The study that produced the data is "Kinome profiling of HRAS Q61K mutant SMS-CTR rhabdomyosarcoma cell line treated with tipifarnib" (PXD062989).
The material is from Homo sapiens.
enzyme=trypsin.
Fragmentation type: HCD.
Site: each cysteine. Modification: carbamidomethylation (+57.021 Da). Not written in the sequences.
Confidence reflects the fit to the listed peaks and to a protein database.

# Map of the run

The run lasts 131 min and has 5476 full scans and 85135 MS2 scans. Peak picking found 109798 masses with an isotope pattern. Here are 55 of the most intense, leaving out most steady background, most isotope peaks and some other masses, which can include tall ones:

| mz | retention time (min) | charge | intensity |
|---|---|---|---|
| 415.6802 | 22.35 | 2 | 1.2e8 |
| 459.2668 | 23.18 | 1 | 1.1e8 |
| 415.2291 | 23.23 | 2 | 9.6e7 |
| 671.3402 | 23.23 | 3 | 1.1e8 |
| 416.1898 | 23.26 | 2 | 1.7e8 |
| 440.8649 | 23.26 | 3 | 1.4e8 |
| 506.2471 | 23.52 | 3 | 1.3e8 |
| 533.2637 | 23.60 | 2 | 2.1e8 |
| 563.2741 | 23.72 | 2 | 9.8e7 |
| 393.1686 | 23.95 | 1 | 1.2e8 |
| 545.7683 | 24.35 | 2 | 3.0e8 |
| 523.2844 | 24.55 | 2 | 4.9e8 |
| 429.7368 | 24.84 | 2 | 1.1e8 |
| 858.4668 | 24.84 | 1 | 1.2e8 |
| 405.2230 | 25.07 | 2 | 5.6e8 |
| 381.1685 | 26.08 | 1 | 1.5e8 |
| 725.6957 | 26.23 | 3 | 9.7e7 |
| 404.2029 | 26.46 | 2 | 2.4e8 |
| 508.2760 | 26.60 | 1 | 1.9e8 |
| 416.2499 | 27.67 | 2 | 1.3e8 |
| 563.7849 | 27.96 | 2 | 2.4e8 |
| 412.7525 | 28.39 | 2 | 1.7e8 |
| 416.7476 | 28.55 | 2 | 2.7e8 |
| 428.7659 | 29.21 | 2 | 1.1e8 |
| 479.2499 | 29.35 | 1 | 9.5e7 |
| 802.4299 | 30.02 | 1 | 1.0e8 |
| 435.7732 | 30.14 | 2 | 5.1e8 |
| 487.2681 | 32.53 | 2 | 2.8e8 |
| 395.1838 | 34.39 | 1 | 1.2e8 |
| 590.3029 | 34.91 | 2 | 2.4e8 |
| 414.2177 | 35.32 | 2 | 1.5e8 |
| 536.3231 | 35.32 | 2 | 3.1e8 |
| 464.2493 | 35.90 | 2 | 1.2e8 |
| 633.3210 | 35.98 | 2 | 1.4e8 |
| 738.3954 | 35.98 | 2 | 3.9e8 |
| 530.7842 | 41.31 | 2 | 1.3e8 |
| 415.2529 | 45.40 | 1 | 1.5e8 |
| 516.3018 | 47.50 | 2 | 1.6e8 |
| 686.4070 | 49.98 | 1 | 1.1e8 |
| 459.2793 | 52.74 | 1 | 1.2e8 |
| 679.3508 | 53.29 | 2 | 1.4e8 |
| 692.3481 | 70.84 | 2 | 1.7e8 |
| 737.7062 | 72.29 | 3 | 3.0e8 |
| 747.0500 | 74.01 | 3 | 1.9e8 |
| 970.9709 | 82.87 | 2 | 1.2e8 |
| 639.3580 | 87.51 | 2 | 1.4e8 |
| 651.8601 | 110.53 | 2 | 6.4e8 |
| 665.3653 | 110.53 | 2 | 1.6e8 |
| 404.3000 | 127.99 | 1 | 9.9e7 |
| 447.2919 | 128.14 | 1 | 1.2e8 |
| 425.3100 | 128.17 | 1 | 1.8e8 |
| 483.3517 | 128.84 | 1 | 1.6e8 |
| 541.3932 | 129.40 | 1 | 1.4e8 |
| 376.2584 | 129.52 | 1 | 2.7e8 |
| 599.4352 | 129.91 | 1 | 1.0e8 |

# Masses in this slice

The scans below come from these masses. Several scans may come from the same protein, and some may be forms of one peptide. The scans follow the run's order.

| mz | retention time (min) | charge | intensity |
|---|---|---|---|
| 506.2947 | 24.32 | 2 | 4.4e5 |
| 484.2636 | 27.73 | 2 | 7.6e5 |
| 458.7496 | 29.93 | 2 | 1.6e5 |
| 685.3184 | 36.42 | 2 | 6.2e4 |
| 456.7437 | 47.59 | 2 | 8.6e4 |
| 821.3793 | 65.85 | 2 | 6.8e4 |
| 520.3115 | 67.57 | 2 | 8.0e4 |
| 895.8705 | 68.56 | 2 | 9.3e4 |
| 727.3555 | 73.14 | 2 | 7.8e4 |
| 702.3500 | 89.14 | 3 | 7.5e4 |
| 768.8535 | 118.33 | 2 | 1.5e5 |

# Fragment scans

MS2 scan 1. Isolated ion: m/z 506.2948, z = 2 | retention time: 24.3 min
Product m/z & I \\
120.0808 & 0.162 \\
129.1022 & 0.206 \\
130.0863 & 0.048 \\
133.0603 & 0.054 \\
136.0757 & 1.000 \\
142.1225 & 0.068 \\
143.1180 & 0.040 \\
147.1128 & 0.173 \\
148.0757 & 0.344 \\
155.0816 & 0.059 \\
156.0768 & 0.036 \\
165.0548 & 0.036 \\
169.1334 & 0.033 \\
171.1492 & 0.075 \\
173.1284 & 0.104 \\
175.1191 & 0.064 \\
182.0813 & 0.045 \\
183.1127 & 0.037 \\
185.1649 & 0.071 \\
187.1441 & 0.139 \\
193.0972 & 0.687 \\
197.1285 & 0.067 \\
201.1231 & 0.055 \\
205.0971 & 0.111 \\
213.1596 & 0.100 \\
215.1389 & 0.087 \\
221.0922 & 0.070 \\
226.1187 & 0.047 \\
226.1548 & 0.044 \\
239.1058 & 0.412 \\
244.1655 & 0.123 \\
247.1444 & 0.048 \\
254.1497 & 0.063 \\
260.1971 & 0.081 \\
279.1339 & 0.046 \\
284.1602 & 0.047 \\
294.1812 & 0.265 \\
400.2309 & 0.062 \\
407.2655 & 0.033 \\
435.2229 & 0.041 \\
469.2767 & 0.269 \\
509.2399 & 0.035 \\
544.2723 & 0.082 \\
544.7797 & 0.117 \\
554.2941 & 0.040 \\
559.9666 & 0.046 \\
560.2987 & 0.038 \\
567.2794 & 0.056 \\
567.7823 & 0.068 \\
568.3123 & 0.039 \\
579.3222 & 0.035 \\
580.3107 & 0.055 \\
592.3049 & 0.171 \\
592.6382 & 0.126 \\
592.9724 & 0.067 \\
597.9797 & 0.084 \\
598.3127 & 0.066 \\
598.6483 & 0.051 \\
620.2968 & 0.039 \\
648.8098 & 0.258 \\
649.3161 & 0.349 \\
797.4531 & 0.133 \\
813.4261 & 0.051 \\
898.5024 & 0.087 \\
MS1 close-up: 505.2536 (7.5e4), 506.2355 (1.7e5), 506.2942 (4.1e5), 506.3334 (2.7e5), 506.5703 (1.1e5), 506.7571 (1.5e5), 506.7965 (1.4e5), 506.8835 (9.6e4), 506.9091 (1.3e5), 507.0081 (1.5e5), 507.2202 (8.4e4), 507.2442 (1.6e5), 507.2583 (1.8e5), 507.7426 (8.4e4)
Peak identities: 147.1128 (y1 +K) | 244.1655 (y2 +P) | 469.2767 (y5 +PGA) | 797.4531 (y8 +SIQ) | 898.5024 (y9 +T) | 215.1389 (b2 +IT) | 129.1022 (y1-H2O) | 130.0863 (y1-NH3) | 226.1548 (y2-H2O) | 580.3107 (y6-NH3) | 197.1285 (b2-H2O) | 284.1602 (b3-H2O) | 187.1441 (a2)
Possible identities:
- ITSIQPGAPK [secure, 99%]

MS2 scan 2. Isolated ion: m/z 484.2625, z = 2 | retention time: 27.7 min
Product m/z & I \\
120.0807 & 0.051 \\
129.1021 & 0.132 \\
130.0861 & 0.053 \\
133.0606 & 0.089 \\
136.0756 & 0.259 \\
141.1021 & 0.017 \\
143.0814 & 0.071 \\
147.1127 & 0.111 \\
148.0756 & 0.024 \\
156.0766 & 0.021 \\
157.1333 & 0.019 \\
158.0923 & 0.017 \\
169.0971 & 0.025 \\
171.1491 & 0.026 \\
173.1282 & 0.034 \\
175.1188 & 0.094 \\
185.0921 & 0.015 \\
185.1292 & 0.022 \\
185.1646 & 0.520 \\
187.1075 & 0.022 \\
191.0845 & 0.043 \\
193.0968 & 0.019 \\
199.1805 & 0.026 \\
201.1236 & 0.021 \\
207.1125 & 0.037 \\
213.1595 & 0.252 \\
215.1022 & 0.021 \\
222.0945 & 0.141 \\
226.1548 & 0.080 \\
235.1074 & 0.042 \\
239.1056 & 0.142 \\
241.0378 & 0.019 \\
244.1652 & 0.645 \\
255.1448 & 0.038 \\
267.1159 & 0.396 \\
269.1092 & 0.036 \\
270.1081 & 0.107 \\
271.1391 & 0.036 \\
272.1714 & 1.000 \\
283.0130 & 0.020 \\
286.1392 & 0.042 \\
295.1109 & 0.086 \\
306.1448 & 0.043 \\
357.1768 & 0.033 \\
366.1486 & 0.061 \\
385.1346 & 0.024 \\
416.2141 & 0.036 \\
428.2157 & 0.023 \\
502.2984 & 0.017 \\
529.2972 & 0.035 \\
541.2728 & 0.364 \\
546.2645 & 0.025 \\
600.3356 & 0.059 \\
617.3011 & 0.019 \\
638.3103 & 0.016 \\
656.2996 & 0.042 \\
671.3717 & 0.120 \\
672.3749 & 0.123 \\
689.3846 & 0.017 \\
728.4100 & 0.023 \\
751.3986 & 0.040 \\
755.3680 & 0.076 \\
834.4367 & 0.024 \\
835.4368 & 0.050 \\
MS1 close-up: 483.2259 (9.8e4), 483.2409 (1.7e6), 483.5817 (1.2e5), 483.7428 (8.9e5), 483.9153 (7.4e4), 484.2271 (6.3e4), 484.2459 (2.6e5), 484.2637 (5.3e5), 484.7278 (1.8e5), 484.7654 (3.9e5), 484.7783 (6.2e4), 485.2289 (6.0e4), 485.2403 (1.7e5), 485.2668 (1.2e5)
Peak identities: 175.1188 (y1 +R) | 272.1714 (y2 +P) | 541.2728 (y5 +PGD) | 271.1391 (y5(2+)) | 656.2996 (y6 +D) | 755.3680 (y7 +V) | 213.1595 (b2 +LV) | 158.0923 (y1-NH3) | 255.1448 (y2-NH3) | 185.1646 (a2) | 270.1081 (int(DPG)) | 385.1346 (int(DPGD))
Possible identities:
- LVVDPGDPR [secure, 98%]

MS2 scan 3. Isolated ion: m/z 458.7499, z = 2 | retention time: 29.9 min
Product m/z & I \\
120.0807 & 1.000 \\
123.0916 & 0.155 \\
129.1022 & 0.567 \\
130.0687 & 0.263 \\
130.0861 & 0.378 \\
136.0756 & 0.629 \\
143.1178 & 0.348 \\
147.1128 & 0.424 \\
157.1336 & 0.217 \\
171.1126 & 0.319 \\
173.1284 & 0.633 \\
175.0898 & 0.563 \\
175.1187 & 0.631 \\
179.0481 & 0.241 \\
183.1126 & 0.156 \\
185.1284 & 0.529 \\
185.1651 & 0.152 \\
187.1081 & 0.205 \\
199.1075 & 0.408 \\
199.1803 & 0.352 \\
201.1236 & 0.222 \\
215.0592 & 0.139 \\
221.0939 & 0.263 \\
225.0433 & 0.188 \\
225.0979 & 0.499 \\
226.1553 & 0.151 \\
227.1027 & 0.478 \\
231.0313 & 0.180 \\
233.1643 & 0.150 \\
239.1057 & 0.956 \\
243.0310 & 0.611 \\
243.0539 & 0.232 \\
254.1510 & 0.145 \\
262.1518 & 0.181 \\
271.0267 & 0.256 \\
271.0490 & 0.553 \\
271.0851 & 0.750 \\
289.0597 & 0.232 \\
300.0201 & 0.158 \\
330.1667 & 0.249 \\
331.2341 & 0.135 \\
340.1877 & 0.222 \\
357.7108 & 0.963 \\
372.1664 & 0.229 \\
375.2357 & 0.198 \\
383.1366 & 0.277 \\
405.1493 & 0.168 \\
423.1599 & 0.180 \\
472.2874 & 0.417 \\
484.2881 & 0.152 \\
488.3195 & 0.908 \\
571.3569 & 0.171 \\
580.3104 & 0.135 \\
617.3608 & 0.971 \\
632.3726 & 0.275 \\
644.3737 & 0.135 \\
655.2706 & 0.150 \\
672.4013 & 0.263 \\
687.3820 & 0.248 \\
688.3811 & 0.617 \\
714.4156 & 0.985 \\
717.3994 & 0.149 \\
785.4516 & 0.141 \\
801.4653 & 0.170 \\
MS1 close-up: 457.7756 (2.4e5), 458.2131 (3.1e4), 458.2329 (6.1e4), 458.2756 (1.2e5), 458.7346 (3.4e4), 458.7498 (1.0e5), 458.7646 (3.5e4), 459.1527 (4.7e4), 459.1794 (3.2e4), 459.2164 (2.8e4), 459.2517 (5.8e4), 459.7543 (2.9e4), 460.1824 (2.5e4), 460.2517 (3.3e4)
Peak identities: 175.1187 (y1 +R) | 262.1518 (y2 +S) | 375.2357 (y3 +I) | 488.3195 (y4 +L) | 617.3608 (y5 +E) | 714.4156 (y6 +P) | 357.7108 (y6(2+)) | 785.4516 (y7 +A) | 175.0898 (a2) | 340.1877 (int(PEL))
Possible identities:
- MAPELISR [secure, 99%]

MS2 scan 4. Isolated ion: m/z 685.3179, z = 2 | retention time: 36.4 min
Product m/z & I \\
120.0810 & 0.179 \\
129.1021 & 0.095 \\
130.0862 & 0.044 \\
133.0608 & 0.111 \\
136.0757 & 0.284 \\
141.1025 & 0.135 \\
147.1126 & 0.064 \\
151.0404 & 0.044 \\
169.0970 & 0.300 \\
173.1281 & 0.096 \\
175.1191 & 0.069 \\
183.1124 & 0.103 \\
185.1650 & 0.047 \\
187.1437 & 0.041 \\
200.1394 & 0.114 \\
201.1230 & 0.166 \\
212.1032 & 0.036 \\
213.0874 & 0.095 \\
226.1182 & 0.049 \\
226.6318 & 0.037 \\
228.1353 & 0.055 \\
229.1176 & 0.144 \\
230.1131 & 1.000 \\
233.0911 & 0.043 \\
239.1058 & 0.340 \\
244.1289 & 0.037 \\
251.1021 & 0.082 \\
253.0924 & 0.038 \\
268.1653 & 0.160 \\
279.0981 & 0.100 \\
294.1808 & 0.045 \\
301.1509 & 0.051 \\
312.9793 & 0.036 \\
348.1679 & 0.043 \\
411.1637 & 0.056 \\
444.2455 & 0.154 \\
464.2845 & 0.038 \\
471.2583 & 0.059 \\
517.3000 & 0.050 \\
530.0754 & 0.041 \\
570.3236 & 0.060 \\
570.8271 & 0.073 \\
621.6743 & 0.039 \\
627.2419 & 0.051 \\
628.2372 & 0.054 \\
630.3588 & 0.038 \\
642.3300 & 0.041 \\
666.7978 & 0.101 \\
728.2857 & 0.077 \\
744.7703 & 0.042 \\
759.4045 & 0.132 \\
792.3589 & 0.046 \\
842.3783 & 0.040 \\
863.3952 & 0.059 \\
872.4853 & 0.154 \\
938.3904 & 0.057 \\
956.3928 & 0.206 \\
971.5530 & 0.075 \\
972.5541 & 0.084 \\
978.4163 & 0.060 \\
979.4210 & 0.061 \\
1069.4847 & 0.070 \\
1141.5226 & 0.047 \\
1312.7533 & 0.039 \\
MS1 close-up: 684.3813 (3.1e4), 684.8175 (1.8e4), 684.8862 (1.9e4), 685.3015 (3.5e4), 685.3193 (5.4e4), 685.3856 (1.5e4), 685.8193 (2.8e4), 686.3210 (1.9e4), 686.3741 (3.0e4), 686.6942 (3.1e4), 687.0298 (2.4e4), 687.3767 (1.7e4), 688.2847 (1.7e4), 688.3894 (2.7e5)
Peak identities: 133.0608 (y1 +N) | 230.1131 (y2 +P) | 301.1509 (y3 +A) | 253.0924 (b2 +HD) | 411.1637 (b4 +SA) | 627.2419 (b6 +TD) | 728.2857 (b7 +T) | 956.3928 (b9 +ID) | 1069.4847 (b10 +I) | 212.1032 (y2-H2O) | 213.0874 (y2-NH3) | 938.3904 (b9-H2O)
Possible identities:
- HDSATDTIDIAPN [secure, 99%]

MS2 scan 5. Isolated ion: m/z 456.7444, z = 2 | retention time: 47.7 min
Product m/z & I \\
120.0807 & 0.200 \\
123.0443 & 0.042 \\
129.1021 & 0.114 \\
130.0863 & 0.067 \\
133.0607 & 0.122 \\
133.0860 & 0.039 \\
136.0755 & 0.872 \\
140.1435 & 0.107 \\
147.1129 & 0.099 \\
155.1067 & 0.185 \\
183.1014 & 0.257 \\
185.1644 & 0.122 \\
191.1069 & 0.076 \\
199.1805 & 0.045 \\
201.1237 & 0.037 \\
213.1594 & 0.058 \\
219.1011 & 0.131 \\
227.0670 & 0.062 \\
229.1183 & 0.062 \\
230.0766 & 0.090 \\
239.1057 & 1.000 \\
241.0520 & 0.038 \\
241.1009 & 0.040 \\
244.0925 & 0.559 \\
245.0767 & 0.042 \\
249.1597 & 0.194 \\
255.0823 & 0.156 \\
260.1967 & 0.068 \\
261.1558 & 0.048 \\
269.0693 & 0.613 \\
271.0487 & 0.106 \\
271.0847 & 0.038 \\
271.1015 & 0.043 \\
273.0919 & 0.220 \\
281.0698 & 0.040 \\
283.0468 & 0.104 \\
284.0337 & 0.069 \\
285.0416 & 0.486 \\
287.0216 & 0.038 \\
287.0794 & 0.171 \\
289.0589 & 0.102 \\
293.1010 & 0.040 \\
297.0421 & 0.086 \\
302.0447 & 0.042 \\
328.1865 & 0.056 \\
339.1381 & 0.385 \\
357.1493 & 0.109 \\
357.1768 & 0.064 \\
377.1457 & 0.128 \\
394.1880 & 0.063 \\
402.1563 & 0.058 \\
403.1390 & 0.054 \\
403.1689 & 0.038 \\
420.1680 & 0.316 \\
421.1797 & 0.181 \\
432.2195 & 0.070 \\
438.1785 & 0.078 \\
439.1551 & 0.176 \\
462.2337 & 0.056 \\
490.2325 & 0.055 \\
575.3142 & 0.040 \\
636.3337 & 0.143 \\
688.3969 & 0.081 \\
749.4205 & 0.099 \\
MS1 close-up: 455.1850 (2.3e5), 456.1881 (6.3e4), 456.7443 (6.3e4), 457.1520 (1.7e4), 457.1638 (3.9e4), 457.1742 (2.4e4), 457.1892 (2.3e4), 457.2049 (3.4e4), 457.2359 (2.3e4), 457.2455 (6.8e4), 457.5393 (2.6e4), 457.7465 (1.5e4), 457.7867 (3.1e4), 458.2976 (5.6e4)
Peak identities: 147.1129 (y1 +K) | 260.1967 (y2 +I) | 261.1558 (y4(2+) +NF) | 636.3337 (y5 +D) | 749.4205 (y6 +L) | 129.1021 (y1-H2O) | 130.0863 (y1-NH3) | 249.1597 (a2) | 120.0807 (imm F) | 136.0755 (imm Y)
Possible identities:
- YLDNFIK [favoured, 80%]

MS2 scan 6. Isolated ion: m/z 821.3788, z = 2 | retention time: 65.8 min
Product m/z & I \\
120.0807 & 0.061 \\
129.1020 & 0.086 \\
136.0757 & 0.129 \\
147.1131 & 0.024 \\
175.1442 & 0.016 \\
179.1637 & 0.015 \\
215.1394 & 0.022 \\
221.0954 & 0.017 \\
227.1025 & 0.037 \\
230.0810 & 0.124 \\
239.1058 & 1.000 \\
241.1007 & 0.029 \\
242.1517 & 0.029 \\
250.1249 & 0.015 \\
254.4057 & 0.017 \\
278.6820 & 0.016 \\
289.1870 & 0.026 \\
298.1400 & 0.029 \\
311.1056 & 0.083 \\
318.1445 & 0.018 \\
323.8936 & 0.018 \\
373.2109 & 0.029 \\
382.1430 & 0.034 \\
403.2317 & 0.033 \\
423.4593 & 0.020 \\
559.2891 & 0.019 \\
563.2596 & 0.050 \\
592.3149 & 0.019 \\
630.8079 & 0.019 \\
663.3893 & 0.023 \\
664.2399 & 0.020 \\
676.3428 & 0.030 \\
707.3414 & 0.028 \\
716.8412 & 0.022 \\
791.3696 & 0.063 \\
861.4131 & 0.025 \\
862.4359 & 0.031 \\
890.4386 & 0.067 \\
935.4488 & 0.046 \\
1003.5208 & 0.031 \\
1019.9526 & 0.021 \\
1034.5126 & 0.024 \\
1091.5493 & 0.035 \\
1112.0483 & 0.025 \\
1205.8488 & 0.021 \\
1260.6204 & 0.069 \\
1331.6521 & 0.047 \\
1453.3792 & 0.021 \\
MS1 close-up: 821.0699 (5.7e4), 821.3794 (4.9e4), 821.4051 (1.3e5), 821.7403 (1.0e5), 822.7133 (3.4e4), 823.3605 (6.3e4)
Peak identities: 147.1131 (y1 +K) | 592.3149 (y5) | 707.3414 (y6 +D) | 935.4488 (y8 +LD) | 1034.5126 (y9 +V) | 1260.6204 (y11 +PE) | 630.8079 (y11(2+)) | 1331.6521 (y12 +A) | 311.1056 (b2 +YM(ox)) | 382.1430 (b3 +A) | 129.1020 (y1-H2O) | 318.1445 (b3-CH4SO) | 136.0757 (imm Y)
Possible identities:
- YM(ox)APEVLDDSINMK [secure, 99%]

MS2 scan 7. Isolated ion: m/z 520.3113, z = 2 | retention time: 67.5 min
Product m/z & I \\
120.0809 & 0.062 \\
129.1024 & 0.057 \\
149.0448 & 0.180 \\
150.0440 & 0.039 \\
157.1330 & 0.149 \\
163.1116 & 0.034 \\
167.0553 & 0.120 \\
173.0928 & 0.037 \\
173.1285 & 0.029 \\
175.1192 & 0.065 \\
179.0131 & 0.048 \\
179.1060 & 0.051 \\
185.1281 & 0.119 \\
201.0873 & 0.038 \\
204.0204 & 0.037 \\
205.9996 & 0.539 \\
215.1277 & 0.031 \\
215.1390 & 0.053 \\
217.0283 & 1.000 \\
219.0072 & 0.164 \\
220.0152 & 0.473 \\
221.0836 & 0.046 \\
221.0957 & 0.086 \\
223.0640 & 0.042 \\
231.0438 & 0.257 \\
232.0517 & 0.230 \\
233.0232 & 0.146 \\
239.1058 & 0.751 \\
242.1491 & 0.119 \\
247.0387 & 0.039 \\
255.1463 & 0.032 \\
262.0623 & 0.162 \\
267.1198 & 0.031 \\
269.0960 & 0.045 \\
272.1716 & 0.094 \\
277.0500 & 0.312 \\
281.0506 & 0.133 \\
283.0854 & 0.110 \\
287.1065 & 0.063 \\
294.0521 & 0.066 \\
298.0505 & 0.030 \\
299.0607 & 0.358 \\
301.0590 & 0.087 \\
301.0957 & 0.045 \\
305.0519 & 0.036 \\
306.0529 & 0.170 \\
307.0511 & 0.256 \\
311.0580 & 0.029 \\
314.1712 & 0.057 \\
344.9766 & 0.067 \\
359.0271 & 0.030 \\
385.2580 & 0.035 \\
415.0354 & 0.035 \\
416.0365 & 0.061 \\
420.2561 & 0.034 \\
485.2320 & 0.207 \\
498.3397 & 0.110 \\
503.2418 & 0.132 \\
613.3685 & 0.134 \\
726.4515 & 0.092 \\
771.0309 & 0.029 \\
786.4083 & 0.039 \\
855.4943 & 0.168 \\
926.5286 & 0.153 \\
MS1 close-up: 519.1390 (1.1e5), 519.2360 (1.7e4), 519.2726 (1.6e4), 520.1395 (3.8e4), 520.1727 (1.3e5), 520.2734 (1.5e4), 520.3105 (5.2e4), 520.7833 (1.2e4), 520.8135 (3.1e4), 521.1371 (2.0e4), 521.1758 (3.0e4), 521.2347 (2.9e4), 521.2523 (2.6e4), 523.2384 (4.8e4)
Peak identities: 175.1192 (y1 +R) | 272.1716 (y2 +P) | 385.2580 (y3 +I) | 498.3397 (y4 +L) | 613.3685 (y5 +D) | 726.4515 (y6 +I) | 855.4943 (y7 +E) | 926.5286 (y8 +A) | 185.1281 (b2 +IA) | 314.1712 (b3 +E) | 255.1463 (y2-NH3) | 157.1330 (a2)
Possible identities:
- IAEIDLIPR [probable, 90%]

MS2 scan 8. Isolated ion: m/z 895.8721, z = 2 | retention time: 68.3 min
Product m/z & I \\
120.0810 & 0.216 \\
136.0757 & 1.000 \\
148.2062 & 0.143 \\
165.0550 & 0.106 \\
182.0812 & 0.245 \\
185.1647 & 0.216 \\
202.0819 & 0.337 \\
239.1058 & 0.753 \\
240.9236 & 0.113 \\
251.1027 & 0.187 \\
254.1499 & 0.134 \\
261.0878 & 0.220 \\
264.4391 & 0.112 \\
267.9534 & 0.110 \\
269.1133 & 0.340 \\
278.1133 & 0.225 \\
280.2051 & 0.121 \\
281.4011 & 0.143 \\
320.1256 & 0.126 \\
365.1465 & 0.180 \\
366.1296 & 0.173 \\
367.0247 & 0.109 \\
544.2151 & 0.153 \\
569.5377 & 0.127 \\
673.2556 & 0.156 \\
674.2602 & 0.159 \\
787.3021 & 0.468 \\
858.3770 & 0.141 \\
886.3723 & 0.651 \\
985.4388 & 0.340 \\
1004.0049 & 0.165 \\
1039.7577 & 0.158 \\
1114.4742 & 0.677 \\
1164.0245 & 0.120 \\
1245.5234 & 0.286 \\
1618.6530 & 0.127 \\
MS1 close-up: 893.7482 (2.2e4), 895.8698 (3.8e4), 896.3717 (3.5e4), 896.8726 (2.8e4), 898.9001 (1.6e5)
Peak identities: 182.0812 (y1 +Y) | 269.1133 (y2 +S) | 544.2151 (b4) | 673.2556 (b5 +E) | 787.3021 (b6 +N) | 886.3723 (b7 +V) | 985.4388 (b8 +V) | 1114.4742 (b9 +E) | 1245.5234 (b10 +M) | 365.1465 (y3-H2O) | 366.1296 (y3-NH3) | 261.0878 (b2-H2O) | 251.1027 (a2) | 858.3770 (a7) | 202.0819 (int(NS)) | 278.1133 (int(YN)) | 136.0757 (imm Y)
Possible identities:
- DYQHENVVEMYNSY [secure, 99%]

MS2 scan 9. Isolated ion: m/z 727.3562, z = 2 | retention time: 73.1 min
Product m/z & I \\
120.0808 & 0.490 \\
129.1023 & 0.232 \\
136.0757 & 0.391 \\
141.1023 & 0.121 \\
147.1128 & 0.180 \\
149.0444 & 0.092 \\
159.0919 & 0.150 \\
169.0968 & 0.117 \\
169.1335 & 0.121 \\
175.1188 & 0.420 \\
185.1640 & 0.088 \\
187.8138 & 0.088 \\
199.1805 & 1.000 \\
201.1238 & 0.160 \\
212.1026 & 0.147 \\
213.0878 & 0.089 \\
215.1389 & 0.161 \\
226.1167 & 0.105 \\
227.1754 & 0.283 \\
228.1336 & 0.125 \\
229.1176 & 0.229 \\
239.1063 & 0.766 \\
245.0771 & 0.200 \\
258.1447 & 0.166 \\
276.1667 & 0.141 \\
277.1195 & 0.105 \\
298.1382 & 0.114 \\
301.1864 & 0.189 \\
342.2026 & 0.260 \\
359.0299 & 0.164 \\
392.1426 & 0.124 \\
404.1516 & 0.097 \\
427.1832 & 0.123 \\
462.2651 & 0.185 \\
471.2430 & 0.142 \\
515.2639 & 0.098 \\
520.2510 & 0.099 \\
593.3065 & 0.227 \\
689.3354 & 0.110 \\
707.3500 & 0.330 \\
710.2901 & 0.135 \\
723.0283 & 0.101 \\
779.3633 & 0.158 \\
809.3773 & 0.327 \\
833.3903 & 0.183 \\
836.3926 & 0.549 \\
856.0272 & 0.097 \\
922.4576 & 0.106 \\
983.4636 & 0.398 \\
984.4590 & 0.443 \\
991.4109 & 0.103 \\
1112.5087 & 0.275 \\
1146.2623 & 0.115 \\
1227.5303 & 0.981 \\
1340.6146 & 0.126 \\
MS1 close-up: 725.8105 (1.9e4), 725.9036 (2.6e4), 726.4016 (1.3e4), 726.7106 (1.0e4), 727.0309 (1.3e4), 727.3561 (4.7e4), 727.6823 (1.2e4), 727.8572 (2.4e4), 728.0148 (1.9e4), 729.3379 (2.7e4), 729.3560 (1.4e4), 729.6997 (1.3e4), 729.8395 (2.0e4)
Peak identities: 175.1188 (y1 +R) | 276.1667 (y2 +T) | 462.2651 (y4 +SV) | 593.3065 (y5 +M) | 707.3500 (y6 +N) | 836.3926 (y7 +E) | 983.4636 (y8 +F) | 1112.5087 (y9 +E) | 1227.5303 (y10 +D) | 1340.6146 (y11 +L) | 227.1754 (b2 +LL) | 342.2026 (b3 +D) | 471.2430 (b4 +E) | 689.3354 (y6-H2O) | 199.1805 (a2) | 201.1238 (int(VT)) | 229.1176 (int(LD)) | 245.0771 (int(DE)) | 277.1195 (int(EF)) | 392.1426 (int(DEF)) | 120.0808 (imm F) | 984.4590 (y8 isotope)
Possible identities:
- LLDEFENMSVTR [secure, 99%]

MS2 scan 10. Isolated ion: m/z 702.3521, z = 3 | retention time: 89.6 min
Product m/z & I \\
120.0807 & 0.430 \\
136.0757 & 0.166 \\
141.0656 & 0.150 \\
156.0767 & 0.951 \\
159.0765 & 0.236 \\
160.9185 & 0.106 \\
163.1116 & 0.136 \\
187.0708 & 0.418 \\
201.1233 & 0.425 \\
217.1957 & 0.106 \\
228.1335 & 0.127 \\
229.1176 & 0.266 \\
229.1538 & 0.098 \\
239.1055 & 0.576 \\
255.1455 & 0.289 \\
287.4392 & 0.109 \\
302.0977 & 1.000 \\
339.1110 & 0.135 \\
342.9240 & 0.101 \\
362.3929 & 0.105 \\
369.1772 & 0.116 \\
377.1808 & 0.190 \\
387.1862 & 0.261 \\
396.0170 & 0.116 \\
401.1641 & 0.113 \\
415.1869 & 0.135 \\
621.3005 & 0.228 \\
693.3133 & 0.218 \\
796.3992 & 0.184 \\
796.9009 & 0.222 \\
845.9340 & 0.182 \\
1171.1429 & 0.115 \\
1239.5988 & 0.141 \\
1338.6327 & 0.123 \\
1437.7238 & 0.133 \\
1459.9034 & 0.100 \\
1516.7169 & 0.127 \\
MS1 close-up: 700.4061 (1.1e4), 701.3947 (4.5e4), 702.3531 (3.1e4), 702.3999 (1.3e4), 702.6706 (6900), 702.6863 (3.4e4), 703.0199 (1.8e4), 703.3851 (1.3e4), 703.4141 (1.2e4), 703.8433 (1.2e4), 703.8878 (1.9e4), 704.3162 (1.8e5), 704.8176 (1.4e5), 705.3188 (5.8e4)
Peak identities: 156.0767 (y1 +H) | 255.1455 (y2 +V) | 1338.6327 (y11) | 1437.7238 (y12 +V) | 796.3992 (y14(2+) +GP) | 845.9340 (y15(2+) +V) | 187.0708 (b2 +AD) | 302.0977 (b3 +D) | 415.1869 (b4 +I) | 159.0765 (a2) | 387.1862 (a4) | 201.1233 (int(VT)) | 229.1176 (int(DI)) | 120.0807 (imm F) | 796.9009 (y14(2+) isotope)
Possible identities:
- ADDIVGPVTHEIFENNVVH [probable, 90%]

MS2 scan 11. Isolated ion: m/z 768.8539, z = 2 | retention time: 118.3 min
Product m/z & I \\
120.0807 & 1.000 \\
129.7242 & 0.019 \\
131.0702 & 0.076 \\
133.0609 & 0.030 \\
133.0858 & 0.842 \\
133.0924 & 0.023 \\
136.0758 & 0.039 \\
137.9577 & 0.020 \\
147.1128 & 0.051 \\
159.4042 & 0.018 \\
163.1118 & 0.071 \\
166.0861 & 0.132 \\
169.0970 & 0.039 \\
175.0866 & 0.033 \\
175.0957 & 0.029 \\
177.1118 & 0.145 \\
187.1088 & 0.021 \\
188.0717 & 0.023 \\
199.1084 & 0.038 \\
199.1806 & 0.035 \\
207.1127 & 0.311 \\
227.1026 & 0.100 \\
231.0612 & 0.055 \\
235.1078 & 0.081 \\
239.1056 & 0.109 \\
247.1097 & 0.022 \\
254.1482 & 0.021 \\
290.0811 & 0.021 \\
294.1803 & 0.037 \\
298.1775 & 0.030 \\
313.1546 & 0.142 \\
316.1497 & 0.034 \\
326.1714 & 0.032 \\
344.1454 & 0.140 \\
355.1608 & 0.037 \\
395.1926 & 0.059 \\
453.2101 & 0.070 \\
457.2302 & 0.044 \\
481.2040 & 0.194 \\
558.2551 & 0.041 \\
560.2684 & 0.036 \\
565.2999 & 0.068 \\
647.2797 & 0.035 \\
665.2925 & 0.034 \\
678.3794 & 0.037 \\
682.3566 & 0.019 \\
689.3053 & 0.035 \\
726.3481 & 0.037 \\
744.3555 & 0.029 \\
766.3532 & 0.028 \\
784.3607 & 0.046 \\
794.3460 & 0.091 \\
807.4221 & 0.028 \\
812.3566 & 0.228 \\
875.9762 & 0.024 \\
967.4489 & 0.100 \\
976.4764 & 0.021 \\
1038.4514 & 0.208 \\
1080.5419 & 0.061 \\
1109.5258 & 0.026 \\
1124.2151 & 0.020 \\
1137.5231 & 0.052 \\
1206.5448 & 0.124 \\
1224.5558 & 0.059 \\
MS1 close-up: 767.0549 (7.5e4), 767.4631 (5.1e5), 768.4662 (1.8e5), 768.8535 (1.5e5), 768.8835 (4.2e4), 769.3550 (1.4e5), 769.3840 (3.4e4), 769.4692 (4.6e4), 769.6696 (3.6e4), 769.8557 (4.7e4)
Peak identities: 166.0861 (y1 +F) | 313.1546 (y2 +F) | 231.0612 (b2 +DD) | 344.1454 (b3 +L) | 481.2040 (b4 +H) | 665.2925 (b6 +PS) | 812.3566 (b7 +F) | 1038.4514 (b9 +PE) | 1137.5231 (b10 +V) | 1224.5558 (b11 +S) | 647.2797 (b6-H2O) | 794.3460 (b7-H2O) | 1206.5448 (b11-H2O) | 316.1497 (a3) | 453.2101 (a4) | 784.3607 (a7) | 1109.5258 (a10) | 169.0970 (int(VS-H2O)) | 187.1088 (int(VS)) | 199.1084 (int(PE-CO)) | 207.1127 (int(SF-CO)) | 227.1026 (int(PE)) | 235.1078 (int(SF)) | 326.1714 (int(PEV)) | 558.2551 (int(PSFPE)) | 560.2684 (int(PEVSF)) | 120.0807 (imm F)
Possible identities:
- DDLHPSFPEVSFF [secure, 99%]

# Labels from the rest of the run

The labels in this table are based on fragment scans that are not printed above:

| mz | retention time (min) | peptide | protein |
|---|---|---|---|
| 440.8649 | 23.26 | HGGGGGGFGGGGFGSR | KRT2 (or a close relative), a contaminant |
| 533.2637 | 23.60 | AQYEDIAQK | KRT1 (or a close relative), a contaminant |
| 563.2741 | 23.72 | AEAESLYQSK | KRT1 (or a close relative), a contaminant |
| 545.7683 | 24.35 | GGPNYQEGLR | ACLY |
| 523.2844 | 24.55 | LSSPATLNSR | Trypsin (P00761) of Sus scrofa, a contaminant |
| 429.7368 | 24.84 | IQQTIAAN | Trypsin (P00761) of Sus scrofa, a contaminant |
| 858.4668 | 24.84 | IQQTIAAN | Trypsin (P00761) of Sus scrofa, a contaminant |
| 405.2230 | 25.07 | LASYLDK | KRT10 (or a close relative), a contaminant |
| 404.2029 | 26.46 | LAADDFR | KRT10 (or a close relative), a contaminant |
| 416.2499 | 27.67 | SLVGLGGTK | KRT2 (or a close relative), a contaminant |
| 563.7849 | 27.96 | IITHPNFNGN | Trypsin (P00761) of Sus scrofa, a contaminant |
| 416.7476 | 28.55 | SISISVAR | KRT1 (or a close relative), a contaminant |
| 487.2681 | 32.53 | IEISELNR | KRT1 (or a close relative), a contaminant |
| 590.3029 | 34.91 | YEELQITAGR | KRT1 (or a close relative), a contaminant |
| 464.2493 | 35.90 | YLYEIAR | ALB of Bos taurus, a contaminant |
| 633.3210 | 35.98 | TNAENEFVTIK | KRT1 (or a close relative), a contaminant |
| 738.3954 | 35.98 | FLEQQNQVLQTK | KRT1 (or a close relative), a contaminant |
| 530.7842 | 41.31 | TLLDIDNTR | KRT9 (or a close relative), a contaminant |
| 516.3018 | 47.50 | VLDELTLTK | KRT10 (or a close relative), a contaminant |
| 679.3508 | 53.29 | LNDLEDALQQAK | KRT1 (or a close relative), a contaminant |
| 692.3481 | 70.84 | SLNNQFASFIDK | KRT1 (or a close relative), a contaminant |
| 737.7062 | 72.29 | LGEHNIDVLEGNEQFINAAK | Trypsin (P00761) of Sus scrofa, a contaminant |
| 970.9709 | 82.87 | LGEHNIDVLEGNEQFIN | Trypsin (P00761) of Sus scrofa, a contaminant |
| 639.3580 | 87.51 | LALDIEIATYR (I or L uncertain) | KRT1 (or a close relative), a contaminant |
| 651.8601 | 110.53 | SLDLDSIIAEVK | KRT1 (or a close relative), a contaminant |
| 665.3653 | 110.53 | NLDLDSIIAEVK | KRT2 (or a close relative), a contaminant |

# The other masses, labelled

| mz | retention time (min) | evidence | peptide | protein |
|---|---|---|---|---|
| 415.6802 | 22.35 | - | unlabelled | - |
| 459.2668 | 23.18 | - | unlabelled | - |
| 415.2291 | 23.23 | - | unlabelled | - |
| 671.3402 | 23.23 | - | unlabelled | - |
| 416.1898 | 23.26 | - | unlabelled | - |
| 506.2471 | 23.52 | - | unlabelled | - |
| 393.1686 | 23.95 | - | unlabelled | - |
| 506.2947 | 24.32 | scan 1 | ITSIQPGAPK | PAK4 |
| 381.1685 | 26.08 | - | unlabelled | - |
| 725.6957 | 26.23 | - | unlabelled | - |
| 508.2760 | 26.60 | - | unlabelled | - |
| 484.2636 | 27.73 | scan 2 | LVVDPGDPR | PAK4 |
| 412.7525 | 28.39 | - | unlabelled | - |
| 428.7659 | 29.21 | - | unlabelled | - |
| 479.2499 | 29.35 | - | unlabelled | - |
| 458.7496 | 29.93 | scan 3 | MAPELISR | PAK4 |
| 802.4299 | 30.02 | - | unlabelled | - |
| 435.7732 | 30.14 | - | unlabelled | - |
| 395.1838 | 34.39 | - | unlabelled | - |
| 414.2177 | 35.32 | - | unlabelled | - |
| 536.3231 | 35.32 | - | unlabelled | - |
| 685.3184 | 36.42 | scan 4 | HDSATDTIDIAPN | TGFBR1 |
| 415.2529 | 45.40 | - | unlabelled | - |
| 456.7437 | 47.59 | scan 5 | YLDNFIK (uncertain) | PAK4, if the peptide is right |
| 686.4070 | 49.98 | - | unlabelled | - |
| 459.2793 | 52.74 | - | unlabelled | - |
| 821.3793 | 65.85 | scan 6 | YM(ox)APEVLDDSINMK | TGFBR1 |
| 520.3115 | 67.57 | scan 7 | IAEIDLIPR | TGFBR1 |
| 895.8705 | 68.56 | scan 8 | DYQHENVVEMYNSY | PAK4 |
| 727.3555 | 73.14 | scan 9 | LLDEFENMSVTR | PAK4 |
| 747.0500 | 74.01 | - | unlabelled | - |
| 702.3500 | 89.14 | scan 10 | ADDIVGPVTHEIFENNVVH | INSR |
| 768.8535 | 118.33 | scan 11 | DDLHPSFPEVSFF | INSR |
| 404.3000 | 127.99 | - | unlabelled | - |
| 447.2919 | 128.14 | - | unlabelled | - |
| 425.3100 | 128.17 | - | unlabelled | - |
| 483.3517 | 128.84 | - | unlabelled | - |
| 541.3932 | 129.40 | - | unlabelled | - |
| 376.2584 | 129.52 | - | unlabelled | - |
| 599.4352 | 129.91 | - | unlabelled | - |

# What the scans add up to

- Scans 1, 2, 3, 8 and 9: 5 peptides of Serine/threonine-protein kinase PAK 4 (PAK4, O96013). These scans cover residues 59-68, 85-96, 310-318, 372-385 and 482-489 of its 591 residues. Scan 5 may belong here too.
- Scans 4, 6 and 7: 3 peptides of TGF-beta receptor type-1 (TGFBR1, P36897). These scans cover residues 72-80, 358-370 and 378-391 of its 503 residues.
- Scans 10 and 11: 2 peptides of Insulin receptor (INSR, P06213). These scans cover residues 850-868 and 1292-1304 of its 1382 residues.